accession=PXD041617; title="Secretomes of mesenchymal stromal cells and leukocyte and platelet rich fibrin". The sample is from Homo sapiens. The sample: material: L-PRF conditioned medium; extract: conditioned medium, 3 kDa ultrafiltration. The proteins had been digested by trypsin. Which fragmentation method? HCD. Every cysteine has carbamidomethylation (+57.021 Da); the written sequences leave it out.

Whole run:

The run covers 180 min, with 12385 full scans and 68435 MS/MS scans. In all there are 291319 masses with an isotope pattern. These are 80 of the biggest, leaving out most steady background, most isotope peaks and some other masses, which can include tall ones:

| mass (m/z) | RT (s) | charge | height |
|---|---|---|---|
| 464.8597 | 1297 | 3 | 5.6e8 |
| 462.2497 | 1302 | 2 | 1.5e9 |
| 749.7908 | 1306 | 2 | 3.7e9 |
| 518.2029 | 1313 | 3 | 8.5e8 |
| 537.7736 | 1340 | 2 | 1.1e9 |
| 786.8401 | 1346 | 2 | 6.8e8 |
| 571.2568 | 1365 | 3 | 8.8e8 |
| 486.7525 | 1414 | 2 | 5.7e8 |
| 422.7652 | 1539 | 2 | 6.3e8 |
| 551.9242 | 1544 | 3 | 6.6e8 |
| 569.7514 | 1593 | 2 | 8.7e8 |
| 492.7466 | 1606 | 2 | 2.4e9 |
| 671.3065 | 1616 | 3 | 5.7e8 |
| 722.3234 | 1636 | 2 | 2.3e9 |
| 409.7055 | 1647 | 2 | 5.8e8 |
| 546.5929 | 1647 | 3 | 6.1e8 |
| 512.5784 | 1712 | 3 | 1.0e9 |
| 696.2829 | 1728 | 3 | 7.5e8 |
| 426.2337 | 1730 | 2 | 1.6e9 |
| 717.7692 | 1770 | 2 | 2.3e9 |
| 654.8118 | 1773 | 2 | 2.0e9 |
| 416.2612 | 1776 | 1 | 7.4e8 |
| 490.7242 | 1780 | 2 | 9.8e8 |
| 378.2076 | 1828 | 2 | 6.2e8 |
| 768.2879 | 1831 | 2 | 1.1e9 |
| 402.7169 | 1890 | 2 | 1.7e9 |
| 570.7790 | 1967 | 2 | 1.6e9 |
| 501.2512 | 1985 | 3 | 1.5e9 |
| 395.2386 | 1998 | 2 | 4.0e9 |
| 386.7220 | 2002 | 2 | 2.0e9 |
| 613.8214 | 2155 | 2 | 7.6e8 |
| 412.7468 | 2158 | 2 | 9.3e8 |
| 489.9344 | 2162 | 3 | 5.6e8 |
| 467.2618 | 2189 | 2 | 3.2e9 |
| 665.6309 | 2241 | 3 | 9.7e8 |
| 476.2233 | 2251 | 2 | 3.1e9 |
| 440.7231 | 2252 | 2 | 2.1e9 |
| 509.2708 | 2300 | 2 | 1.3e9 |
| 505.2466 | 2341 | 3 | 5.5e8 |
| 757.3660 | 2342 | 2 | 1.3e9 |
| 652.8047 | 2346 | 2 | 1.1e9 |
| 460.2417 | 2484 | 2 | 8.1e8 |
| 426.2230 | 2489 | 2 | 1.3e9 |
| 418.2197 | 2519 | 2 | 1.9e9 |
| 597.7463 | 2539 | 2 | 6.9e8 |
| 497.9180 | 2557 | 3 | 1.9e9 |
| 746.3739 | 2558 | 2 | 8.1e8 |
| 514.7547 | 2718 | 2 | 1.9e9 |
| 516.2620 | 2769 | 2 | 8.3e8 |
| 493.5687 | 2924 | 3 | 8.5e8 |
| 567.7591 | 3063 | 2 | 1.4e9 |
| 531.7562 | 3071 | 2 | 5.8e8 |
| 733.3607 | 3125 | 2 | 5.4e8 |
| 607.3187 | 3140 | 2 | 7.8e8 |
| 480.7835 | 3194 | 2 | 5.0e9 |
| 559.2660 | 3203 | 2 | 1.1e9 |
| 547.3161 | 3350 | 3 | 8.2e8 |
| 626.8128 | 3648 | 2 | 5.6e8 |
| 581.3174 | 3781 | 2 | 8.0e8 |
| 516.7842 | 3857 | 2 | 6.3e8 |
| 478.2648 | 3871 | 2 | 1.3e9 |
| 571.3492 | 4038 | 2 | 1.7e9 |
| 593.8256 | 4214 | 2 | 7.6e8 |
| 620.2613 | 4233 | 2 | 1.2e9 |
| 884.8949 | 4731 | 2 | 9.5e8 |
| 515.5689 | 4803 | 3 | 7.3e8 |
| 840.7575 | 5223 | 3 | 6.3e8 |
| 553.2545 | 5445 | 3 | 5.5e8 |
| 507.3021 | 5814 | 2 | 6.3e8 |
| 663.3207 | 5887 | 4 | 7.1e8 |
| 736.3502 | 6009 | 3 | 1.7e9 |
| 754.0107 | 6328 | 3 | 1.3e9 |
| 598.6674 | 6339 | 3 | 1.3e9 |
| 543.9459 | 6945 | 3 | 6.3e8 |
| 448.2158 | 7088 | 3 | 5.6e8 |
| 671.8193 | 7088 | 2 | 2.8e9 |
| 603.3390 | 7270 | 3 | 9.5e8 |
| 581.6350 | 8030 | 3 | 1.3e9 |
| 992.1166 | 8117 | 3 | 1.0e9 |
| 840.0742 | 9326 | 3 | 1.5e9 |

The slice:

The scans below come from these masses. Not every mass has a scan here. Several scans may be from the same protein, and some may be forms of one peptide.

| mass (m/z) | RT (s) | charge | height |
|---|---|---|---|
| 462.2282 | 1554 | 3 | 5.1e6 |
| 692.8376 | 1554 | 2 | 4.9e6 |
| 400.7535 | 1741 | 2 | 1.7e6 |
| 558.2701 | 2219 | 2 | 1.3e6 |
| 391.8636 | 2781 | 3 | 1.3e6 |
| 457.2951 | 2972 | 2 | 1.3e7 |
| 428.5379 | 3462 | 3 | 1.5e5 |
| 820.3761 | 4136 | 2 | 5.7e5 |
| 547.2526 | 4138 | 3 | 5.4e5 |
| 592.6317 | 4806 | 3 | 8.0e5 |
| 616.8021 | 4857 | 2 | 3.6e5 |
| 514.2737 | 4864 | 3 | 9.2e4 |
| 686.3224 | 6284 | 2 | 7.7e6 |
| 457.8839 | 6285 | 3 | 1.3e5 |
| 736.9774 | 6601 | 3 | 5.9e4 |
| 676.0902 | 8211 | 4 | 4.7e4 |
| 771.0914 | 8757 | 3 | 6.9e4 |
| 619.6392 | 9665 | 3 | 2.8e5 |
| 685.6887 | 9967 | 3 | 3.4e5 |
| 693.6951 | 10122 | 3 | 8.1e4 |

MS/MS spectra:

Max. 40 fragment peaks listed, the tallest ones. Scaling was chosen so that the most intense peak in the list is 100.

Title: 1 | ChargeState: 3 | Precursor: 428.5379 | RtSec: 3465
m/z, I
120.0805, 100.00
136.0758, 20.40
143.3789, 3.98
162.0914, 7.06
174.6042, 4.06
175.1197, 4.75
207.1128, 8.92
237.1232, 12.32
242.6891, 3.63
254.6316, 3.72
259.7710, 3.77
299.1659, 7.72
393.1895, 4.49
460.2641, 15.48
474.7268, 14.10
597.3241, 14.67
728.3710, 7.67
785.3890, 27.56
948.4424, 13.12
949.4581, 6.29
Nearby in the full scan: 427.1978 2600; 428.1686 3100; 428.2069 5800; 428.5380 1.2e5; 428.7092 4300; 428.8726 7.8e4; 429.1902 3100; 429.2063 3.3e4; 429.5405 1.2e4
Shortlist:
1. FSSYAMHWVR	0.85
Peak identities: 120.0805 [F immonium]; 136.0758 [Y immonium]; 460.2641 [y3]; 597.3241 [y4]; 207.1128 [a2]; 299.1659 [y4²⁺]; 728.3710 [y5]; 175.1197 [y1]

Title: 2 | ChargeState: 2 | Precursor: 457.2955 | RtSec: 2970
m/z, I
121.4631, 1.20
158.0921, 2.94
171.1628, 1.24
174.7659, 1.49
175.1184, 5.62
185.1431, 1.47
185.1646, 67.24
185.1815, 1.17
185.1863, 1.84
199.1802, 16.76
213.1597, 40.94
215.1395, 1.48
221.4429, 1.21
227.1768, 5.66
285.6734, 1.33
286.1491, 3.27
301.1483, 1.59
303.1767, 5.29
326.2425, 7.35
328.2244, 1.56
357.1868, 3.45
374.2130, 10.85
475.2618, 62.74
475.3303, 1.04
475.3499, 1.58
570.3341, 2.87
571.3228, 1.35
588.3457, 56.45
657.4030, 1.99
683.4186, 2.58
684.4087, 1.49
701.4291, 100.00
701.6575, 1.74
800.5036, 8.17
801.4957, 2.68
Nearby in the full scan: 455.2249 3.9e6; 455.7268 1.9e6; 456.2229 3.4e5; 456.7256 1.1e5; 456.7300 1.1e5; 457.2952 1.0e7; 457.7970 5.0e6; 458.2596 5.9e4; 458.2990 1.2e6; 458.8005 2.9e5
Shortlist:
1. LVIITAGAR	0.99
Peak identities: 701.4291 [y7]; 185.1646 [a2]; 475.2618 [y5]; 588.3457 [y6]; 213.1597 [b2]; 199.1802 [int II-CO]; 374.2130 [y4]; 800.5036 [y8]; 326.2425 [b3]; 227.1768 [int II]; 175.1184 [y1]; 303.1767 [y3]; 357.1868 [y4-NH3]; 286.1491 [y3-NH3]; 158.0921 [y1-NH3]; 570.3341 [y6-H2O]; 683.4186 [y7-H2O]; 301.1483 [int TAGA]; 328.2244 [int IIT]; 684.4087 [y7-NH3]; 215.1395 [int IT]; 571.3228 [y6-NH3]; 285.6734 [y6-H2O²⁺]

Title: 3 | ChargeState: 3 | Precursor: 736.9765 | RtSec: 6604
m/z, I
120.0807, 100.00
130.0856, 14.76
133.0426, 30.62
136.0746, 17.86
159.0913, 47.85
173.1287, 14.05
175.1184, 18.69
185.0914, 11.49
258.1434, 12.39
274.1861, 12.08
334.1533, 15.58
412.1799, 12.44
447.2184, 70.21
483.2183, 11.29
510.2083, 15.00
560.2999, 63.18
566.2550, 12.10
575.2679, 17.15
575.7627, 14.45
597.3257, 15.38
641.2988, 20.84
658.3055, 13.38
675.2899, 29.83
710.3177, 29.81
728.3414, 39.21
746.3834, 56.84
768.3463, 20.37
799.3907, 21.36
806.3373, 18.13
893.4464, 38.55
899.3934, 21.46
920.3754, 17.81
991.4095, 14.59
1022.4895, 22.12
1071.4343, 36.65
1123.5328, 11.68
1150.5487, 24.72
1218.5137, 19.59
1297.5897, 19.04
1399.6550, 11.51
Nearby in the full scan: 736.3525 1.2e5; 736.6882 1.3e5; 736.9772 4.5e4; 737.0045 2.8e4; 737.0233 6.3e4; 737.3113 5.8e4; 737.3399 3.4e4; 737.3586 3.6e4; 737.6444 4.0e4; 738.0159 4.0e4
Shortlist:
1. HSFTMAMNAFGDMTSEEFR	0.99
Peak identities: 120.0807 [F immonium]; 1071.4343 [y9]; 675.2899 [b6]; 899.3934 [y7]; 768.3463 [y6]; 1218.5137 [y10]; 175.1184 [y1]; 806.3373 [b7]; 920.3754 [b8]; 334.1533 [y5²⁺]; 991.4095 [b9]
Probable second peptide in the scan: EGFGHLSPTGTTEFWLGNEK (3+), giving 447.2184 [y4]; 560.2999 [y5]; 641.2988 [b6]; 746.3834 [y6]; 893.4464 [y7]; 1022.4895 [y8]; 1123.5328 [y9]

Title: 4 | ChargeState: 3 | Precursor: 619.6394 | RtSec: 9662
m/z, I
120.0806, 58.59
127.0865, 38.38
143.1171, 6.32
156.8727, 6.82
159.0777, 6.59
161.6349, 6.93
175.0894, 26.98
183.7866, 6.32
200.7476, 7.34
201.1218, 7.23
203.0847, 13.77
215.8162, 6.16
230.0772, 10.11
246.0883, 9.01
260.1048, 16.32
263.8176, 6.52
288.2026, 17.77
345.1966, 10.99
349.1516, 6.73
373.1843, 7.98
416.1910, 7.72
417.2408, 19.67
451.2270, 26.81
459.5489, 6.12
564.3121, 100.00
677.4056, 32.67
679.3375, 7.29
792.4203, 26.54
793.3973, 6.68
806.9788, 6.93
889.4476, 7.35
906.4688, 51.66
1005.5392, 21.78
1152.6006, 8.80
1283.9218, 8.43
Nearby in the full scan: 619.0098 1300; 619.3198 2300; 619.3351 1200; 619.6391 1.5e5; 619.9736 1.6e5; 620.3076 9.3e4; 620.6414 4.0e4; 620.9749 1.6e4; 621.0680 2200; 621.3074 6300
Shortlist:
1. AMGIMNSFVNDIFERI	0.99
Peak identities: 564.3121 [y4]; 120.0806 [F immonium]; 906.4688 [y7]; 677.4056 [y5]; 175.0894 [a2]; 792.4203 [y6]; 1005.5392 [y8]; 417.2408 [y3]; 288.2026 [y2]; 260.1048 [b3]; 203.0847 [b2]; 345.1966 [a4]; 230.0772 [int ND]; 246.0883 [int MN]; 1152.6006 [y9]; 373.1843 [b4]; 889.4476 [y7-NH3]; 349.1516 [int NSF]

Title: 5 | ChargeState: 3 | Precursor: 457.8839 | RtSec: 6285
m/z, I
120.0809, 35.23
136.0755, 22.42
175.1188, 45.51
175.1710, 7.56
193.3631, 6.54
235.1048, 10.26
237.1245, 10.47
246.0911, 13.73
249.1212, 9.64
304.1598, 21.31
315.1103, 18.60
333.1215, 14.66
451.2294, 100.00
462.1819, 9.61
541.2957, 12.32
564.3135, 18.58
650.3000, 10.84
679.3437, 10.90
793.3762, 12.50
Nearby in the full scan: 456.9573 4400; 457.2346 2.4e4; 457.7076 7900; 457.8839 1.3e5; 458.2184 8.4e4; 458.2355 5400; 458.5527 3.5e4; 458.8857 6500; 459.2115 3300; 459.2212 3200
Shortlist:
1. MNSFVNDIFER	0.99
Peak identities: 451.2294 [y3]; 175.1188 [y1]; 120.0809 [F immonium]; 304.1598 [y2]; 315.1103 [b3-H2O]; 564.3135 [y4]; 333.1215 [b3]; 246.0911 [b2]; 793.3762 [y6]; 679.3437 [y5]; 462.1819 [b4-H2O]

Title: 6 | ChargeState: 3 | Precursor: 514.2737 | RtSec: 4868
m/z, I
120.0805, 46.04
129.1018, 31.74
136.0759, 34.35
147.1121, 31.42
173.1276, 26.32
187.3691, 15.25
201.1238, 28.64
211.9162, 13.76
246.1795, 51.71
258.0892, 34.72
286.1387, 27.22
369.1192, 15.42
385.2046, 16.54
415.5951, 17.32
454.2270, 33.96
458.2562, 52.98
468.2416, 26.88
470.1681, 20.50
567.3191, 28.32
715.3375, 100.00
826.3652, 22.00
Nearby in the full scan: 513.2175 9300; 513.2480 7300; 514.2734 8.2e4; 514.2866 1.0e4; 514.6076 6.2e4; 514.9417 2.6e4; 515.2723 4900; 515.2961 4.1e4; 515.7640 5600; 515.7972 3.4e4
Shortlist:
1. LGDVISIQPCPDVK	0.90
Peak identities: 715.3375 [y6]; 458.2562 [y4]; 246.1795 [y2]; 258.0892 [int PC]; 129.1018 [y1-H2O]; 147.1121 [y1]; 201.1238 [int IS]; 286.1387 [b3]; 173.1276 [int IS-CO]; 826.3652 [y7-NH3]; 470.1681 [int PCPD]; 385.2046 [b4]

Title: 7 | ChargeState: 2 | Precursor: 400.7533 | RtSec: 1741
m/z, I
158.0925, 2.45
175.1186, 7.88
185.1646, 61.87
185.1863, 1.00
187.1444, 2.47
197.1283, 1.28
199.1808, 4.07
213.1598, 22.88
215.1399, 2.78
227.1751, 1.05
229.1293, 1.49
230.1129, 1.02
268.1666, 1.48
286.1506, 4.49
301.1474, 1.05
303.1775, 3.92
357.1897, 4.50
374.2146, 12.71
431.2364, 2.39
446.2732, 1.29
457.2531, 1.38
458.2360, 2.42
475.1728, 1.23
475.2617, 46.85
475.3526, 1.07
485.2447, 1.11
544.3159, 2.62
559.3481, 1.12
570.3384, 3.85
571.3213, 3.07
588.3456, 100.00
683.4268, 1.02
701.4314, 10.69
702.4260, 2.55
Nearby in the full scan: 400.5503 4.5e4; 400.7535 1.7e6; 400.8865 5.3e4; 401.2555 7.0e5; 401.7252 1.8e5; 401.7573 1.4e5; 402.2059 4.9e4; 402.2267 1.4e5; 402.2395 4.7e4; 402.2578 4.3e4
Against scan 2, the neutral mass is about 113.08 Da lighter. Shared peaks include that scan's y1, y3, y4, y5, y6 and y7. Moved by the same mass: scan 2's b3 to 213.1598 (b2 here).
Shortlist:
1. VIITAGAR	0.99
Peak identities: 588.3456 [y6]; 185.1646 [a2]; 475.2617 [y5]; 213.1598 [b2]; 374.2146 [y4]; 701.4314 [y7]; 175.1186 [y1]; 357.1897 [y4-NH3]; 286.1506 [y3-NH3]; 199.1808 [int II-CO]; 303.1775 [y3]; 570.3384 [y6-H2O]; 571.3213 [y6-NH3]; 215.1399 [int IT]; 187.1444 [int IT-CO]; 158.0925 [y1-NH3]; 458.2360 [y5-NH3]; 229.1293 [y2-NH3]; 457.2531 [y5-H2O]; 197.1283 [int IT-H2O]; 227.1751 [int II]; 230.1129 [int TAG]

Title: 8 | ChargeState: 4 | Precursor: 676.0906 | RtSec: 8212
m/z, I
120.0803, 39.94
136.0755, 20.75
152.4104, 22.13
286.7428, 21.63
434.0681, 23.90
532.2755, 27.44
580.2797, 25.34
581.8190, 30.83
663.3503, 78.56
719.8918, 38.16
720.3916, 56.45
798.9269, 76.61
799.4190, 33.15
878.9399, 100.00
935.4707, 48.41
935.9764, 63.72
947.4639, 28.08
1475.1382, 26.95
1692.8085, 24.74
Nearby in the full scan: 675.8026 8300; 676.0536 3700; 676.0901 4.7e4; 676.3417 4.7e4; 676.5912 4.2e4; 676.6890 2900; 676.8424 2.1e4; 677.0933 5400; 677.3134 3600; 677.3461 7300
Shortlist:
1. ENAEAAFVICGTLYVVYNTRPASR	0.90
Peak identities: 878.9399 [y15²⁺]; 663.3503 [y11²⁺]; 798.9269 [y14²⁺]; 720.3916 [y12²⁺ isotope]; 120.0803 [F immonium]; 719.8918 [y12²⁺]; 581.8190 [y10²⁺]; 947.4639 [y8-NH3]; 136.0755 [Y immonium]

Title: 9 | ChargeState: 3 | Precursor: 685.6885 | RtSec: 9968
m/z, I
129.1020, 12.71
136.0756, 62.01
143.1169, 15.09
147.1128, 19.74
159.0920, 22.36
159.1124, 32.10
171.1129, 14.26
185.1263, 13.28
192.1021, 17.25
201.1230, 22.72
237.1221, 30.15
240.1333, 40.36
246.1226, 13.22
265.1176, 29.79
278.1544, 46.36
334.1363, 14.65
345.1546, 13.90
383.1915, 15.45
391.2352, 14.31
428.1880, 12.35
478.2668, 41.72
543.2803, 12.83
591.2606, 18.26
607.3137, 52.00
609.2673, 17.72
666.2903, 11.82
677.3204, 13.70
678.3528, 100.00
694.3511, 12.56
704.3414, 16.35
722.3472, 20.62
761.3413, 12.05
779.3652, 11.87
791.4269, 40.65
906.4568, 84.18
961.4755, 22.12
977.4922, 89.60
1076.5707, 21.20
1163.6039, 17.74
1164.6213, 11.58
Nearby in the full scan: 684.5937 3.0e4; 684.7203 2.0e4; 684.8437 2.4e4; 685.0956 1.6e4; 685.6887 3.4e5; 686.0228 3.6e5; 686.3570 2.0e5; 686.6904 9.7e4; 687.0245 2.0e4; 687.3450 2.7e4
Shortlist:
1. YTSWAIGLSVADLAESIMK	0.99
Peak identities: 678.3528 [y6]; 977.4922 [y9]; 906.4568 [y8]; 136.0756 [Y immonium]; 607.3137 [y5]; 278.1544 [y2]; 478.2668 [y4]; 791.4269 [y7]; 237.1221 [a2]; 265.1176 [b2]; 201.1230 [int LS]; 159.0920 [W immonium]; 961.4755 [b9-H2O]; 1076.5707 [y10]; 722.3472 [b6]; 147.1128 [y1]; 591.2606 [b5-H2O]; 1163.6039 [y11]; 609.2673 [b5]; 704.3414 [b6-H2O]; 143.1169 [int IG-CO]; 334.1363 [b3-H2O]; 391.2352 [y3]; 171.1129 [int IG]; 345.1546 [int SWA]; 185.1263 [int AI]; 129.1020 [y1-H2O]; 694.3511 [a6]; 779.3652 [b7]

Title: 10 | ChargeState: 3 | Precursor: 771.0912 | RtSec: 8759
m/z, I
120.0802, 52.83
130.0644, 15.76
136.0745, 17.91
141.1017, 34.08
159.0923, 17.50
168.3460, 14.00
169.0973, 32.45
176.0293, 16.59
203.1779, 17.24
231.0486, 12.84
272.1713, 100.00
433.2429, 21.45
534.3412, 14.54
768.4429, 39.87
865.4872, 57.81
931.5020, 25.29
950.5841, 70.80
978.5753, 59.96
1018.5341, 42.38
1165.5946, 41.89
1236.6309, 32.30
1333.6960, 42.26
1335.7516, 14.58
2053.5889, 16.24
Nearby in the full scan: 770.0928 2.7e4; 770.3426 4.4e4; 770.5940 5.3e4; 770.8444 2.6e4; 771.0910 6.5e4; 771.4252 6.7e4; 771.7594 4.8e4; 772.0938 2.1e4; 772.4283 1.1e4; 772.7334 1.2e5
Shortlist:
1. PLRPGSSLGLPAFSYSFFVIR	0.90
Peak identities: 978.5753 [b10]; 865.4872 [b9]; 120.0802 [F immonium]; 1018.5341 [y8]; 1333.6960 [y11]; 1165.5946 [y9]; 768.4429 [y6]; 141.1017 [int PA-CO]; 169.0973 [int PA]; 1236.6309 [y10]; 931.5020 [y7]; 433.2429 [b9²⁺]; 136.0745 [Y immonium]; 534.3412 [y4]

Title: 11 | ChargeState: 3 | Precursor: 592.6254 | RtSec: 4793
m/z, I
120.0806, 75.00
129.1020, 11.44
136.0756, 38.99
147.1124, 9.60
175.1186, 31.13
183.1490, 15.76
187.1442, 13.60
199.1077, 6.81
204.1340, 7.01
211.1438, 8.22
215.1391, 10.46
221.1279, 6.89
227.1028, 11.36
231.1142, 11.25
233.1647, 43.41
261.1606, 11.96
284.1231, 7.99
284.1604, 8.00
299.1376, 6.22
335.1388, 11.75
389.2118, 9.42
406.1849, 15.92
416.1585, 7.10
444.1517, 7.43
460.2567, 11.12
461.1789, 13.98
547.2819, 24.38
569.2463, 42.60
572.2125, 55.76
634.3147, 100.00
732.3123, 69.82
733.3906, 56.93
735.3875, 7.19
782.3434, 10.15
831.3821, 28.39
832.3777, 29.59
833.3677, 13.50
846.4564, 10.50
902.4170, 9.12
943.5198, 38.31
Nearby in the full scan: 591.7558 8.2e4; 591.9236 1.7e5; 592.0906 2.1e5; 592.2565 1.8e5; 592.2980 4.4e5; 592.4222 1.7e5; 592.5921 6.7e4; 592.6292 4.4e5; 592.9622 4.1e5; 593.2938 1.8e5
Shortlist:
1. LSSVTAVDTAVYYCAR	0.90
Peak identities: 732.3123 [y5]; 569.2463 [y4]; 136.0756 [Y immonium]; 175.1186 [y1]; 831.3821 [y6]; 406.1849 [y3]; 902.4170 [y7]
Probable second peptide in the scan: FLPEGCQPLVSSAVDR (3+), giving 261.1606 [b2]; 389.2118 [y3]; 547.2819 [y5]; 634.3147 [y6]; 943.5198 [y9]

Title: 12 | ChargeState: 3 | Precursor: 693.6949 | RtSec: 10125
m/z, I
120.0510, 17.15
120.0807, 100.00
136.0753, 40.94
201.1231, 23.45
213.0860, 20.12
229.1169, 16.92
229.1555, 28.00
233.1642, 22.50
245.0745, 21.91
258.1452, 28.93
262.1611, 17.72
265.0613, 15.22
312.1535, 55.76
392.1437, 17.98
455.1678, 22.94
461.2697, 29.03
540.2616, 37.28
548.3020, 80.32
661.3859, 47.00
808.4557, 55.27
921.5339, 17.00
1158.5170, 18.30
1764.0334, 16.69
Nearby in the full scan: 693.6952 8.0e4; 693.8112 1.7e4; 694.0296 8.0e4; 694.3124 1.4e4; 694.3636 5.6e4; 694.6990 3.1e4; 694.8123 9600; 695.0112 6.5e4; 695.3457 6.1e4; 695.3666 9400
Shortlist:
1. EDFLNPDVLDIFISSVQK	0.90
Peak identities: 120.0807 [F immonium]; 548.3020 [y5]; 312.1535 [int PDV]; 808.4557 [y7]; 661.3859 [y6]; 540.2616 [int PDVLD]; 461.2697 [y4]; 258.1452 [y2-NH3]; 201.1231 [int IS]; 245.0745 [b2]; 213.0860 [int PD]; 1158.5170 [b10]; 392.1437 [b3]; 921.5339 [y8]; 229.1169 [int LD]

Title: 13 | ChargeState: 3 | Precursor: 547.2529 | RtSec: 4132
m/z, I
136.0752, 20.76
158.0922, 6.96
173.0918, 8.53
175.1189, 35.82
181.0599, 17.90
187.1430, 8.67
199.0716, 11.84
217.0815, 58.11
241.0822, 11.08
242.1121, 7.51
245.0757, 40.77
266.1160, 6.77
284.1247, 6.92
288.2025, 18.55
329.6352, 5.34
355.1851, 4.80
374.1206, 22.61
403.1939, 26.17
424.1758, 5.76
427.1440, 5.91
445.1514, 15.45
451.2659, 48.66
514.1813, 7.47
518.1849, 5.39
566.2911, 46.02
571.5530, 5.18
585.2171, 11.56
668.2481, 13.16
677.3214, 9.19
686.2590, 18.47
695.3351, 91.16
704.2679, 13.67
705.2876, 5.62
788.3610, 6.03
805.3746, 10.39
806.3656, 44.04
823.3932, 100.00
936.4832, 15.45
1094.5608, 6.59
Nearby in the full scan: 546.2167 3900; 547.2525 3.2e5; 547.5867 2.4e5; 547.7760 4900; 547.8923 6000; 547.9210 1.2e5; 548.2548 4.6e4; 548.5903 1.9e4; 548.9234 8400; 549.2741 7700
Shortlist:
1. DEEATGTIQEDYLR	0.99
Peak identities: 823.3932 [y6]; 695.3351 [y5]; 217.0815 [a2]; 451.2659 [y3]; 566.2911 [y4]; 806.3656 [y6-NH3]; 245.0757 [b2]; 175.1189 [y1]; 403.1939 [y6-H2O²⁺]; 374.1206 [b3]; 136.0752 [Y immonium]; 288.2025 [y2]; 686.2590 [b7-H2O]; 445.1514 [b4]; 936.4832 [y7]; 704.2679 [b7]; 585.2171 [b6-H2O]; 805.3746 [y6-H2O]; 677.3214 [y5-H2O]; 173.0918 [int AT]; 158.0922 [y1-NH3]; 1094.5608 [y9]; 427.1440 [b4-H2O]

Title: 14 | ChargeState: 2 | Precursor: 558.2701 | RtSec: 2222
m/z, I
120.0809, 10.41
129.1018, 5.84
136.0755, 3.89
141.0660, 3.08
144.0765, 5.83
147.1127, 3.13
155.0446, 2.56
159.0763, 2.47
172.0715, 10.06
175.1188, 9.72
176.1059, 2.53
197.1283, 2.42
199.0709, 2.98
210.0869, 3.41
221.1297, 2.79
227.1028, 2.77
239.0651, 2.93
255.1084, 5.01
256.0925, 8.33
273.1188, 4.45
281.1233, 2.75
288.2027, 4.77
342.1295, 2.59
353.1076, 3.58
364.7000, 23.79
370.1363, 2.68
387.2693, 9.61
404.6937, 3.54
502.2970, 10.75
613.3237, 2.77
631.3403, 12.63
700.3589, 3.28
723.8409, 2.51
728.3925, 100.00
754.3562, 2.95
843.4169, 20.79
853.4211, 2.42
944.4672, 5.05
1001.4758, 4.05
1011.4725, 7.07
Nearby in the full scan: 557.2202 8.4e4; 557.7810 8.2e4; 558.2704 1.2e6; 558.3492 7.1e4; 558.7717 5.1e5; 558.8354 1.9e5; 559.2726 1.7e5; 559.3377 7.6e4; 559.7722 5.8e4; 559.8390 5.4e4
Shortlist:
1. NGTDPEDVIR	0.99
Peak identities: 728.3925 [y6]; 364.7000 [y6²⁺]; 843.4169 [y7]; 631.3403 [y5]; 502.2970 [y4]; 172.0715 [b2]; 175.1188 [y1]; 387.2693 [y3]; 256.0925 [b3-NH3]; 144.0765 [a2]; 944.4672 [y8]; 255.1084 [b3-H2O]; 288.2027 [y2]; 273.1188 [b3]; 141.0660 [int GT-H2O]; 227.1028 [int PE]; 613.3237 [y5-H2O]; 370.1363 [b4-H2O]; 342.1295 [int DPE]; 155.0446 [b2-NH3]; 159.0763 [int GT]

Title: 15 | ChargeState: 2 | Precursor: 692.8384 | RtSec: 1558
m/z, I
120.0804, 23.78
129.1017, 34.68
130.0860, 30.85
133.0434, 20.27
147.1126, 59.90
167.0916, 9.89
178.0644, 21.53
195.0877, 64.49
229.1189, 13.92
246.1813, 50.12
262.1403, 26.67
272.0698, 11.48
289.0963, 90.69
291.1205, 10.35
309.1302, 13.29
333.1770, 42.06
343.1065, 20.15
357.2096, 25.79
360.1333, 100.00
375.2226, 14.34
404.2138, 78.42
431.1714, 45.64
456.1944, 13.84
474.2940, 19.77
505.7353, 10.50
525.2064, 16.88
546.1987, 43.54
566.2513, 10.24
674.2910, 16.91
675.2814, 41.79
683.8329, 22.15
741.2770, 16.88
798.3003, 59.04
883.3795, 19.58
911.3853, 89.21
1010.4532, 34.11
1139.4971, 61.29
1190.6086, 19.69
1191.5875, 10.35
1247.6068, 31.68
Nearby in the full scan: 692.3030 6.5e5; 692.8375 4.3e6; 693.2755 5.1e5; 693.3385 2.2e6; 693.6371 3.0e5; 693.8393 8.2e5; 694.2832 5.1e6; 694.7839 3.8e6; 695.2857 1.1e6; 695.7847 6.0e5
Shortlist:
1. HGNTDSEGIVEVK	0.99
Peak identities: 911.3853 [b9]; 195.0877 [b2]; 1139.4971 [b11]; 147.1126 [y1]; 798.3003 [b8]; 246.1813 [y2]; 129.1017 [y1-H2O]; 1010.4532 [b10]; 1247.6068 [y12]; 130.0860 [y1-NH3]; 357.2096 [y3-H2O]; 683.8329 [p-H2O²⁺]; 474.2940 [y4]; 525.2064 [b5]; 741.2770 [b7]; 375.2226 [y3]; 229.1189 [int VE]; 456.1944 [b9²⁺]; 309.1302 [b3]; 505.7353 [b10²⁺]; 291.1205 [b3-H2O]; 167.0916 [a2]

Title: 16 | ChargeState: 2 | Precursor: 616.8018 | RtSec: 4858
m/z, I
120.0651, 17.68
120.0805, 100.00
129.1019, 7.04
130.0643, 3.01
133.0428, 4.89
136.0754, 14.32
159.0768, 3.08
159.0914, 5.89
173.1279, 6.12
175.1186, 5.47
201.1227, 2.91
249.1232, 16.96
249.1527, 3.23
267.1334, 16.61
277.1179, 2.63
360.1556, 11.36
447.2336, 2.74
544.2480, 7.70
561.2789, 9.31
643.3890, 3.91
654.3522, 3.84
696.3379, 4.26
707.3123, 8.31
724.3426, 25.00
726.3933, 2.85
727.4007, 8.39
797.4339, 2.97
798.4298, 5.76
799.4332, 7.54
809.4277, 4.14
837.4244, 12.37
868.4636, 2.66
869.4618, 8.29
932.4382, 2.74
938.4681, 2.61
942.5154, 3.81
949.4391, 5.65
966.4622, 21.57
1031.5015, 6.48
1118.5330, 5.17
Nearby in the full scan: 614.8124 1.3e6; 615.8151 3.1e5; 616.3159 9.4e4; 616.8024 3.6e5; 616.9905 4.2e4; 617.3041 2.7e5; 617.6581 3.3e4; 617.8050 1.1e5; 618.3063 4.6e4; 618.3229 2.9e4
Shortlist:
1. KGNFNYIEFT	0.99
Peak identities: 120.0805 [F immonium]; 724.3426 [b6]; 966.4622 [b8]; 120.0651 [y1]; 249.1232 [y2-H2O]; 267.1334 [y2]; 136.0754 [Y immonium]; 837.4244 [b7]; 561.2789 [b5]; 707.3123 [b6-NH3]; 544.2480 [b5-NH3]; 949.4391 [b8-NH3]; 809.4277 [a7]; 447.2336 [b4]; 277.1179 [int EF]; 938.4681 [a8]

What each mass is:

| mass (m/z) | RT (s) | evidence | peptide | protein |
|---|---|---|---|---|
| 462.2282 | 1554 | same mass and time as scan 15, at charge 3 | HGNTDSEGIVEVK | CFI |
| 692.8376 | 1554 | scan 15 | HGNTDSEGIVEVK | CFI |
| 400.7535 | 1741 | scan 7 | VIITAGAR | LDHA (or a close relative) |
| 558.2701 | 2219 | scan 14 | NGTDPEDVIR | MYL12A (or a close relative) |
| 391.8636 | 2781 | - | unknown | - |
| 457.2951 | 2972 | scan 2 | LVIITAGAR | LDHA (or a close relative) |
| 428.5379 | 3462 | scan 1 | FSSYAMHWVR | IGHV3-30-3 (or a close relative) |
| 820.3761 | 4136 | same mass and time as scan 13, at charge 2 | DEEATGTIQEDYLR | MYL12A (or a close relative) |
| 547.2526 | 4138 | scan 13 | DEEATGTIQEDYLR | MYL12A (or a close relative) |
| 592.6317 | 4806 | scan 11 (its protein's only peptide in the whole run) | LSSVTAVDTAVYYCAR | IGHV4-28 (rests on one peptide) |
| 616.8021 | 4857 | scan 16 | KGNFNYIEFT | MYL12A (or a close relative) |
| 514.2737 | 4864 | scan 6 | LGDVISIQPCPDVK | VCP |
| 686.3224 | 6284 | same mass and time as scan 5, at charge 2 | MNSFVNDIFER | H2BC5 (or a close relative) |
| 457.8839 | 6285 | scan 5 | MNSFVNDIFER | H2BC5 (or a close relative) |
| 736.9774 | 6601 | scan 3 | HSFTMAMNAFGDMTSEEFR | CTSL |
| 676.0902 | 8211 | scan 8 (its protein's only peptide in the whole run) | ENAEAAFVICGTLYVVYNTRPASR | OLFML3 (rests on one peptide) |
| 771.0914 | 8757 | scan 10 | PLRPGSSLGLPAFSYSFFVIR | HPSE |
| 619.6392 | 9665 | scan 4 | AMGIMNSFVNDIFERI | H2BC5 (or a close relative) |
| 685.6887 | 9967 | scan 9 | YTSWAIGLSVADLAESIMK | LDHA |
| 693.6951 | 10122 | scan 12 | EDFLNPDVLDIFISSVQK | HPSE |

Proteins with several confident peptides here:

- Scans 2, 7 and 9: 3 peptides of L-lactate dehydrogenase A chain (LDHA, P00338). These scans cover residues 91-99 and 247-265 of its 332 residues. 2 of the peptides could also come from a close relative.
- Scans 4 and 5: 2 peptides of Histone H2B type 1-D (H2BC5, P58876). These scans cover residues 59-74 of its 126 residues. Each could also come from a close relative.
- Scans 10 and 12: 2 peptides of Heparanase (HPSE, Q9Y251). These scans cover residues 308-325 and 515-535 of its 543 residues.
- Scans 13, 14 and 16: 3 peptides of Myosin regulatory light chain 12A (MYL12A, P19105). These scans cover residues 94-103, 110-123 and 150-159 of its 171 residues. Each could also come from a close relative.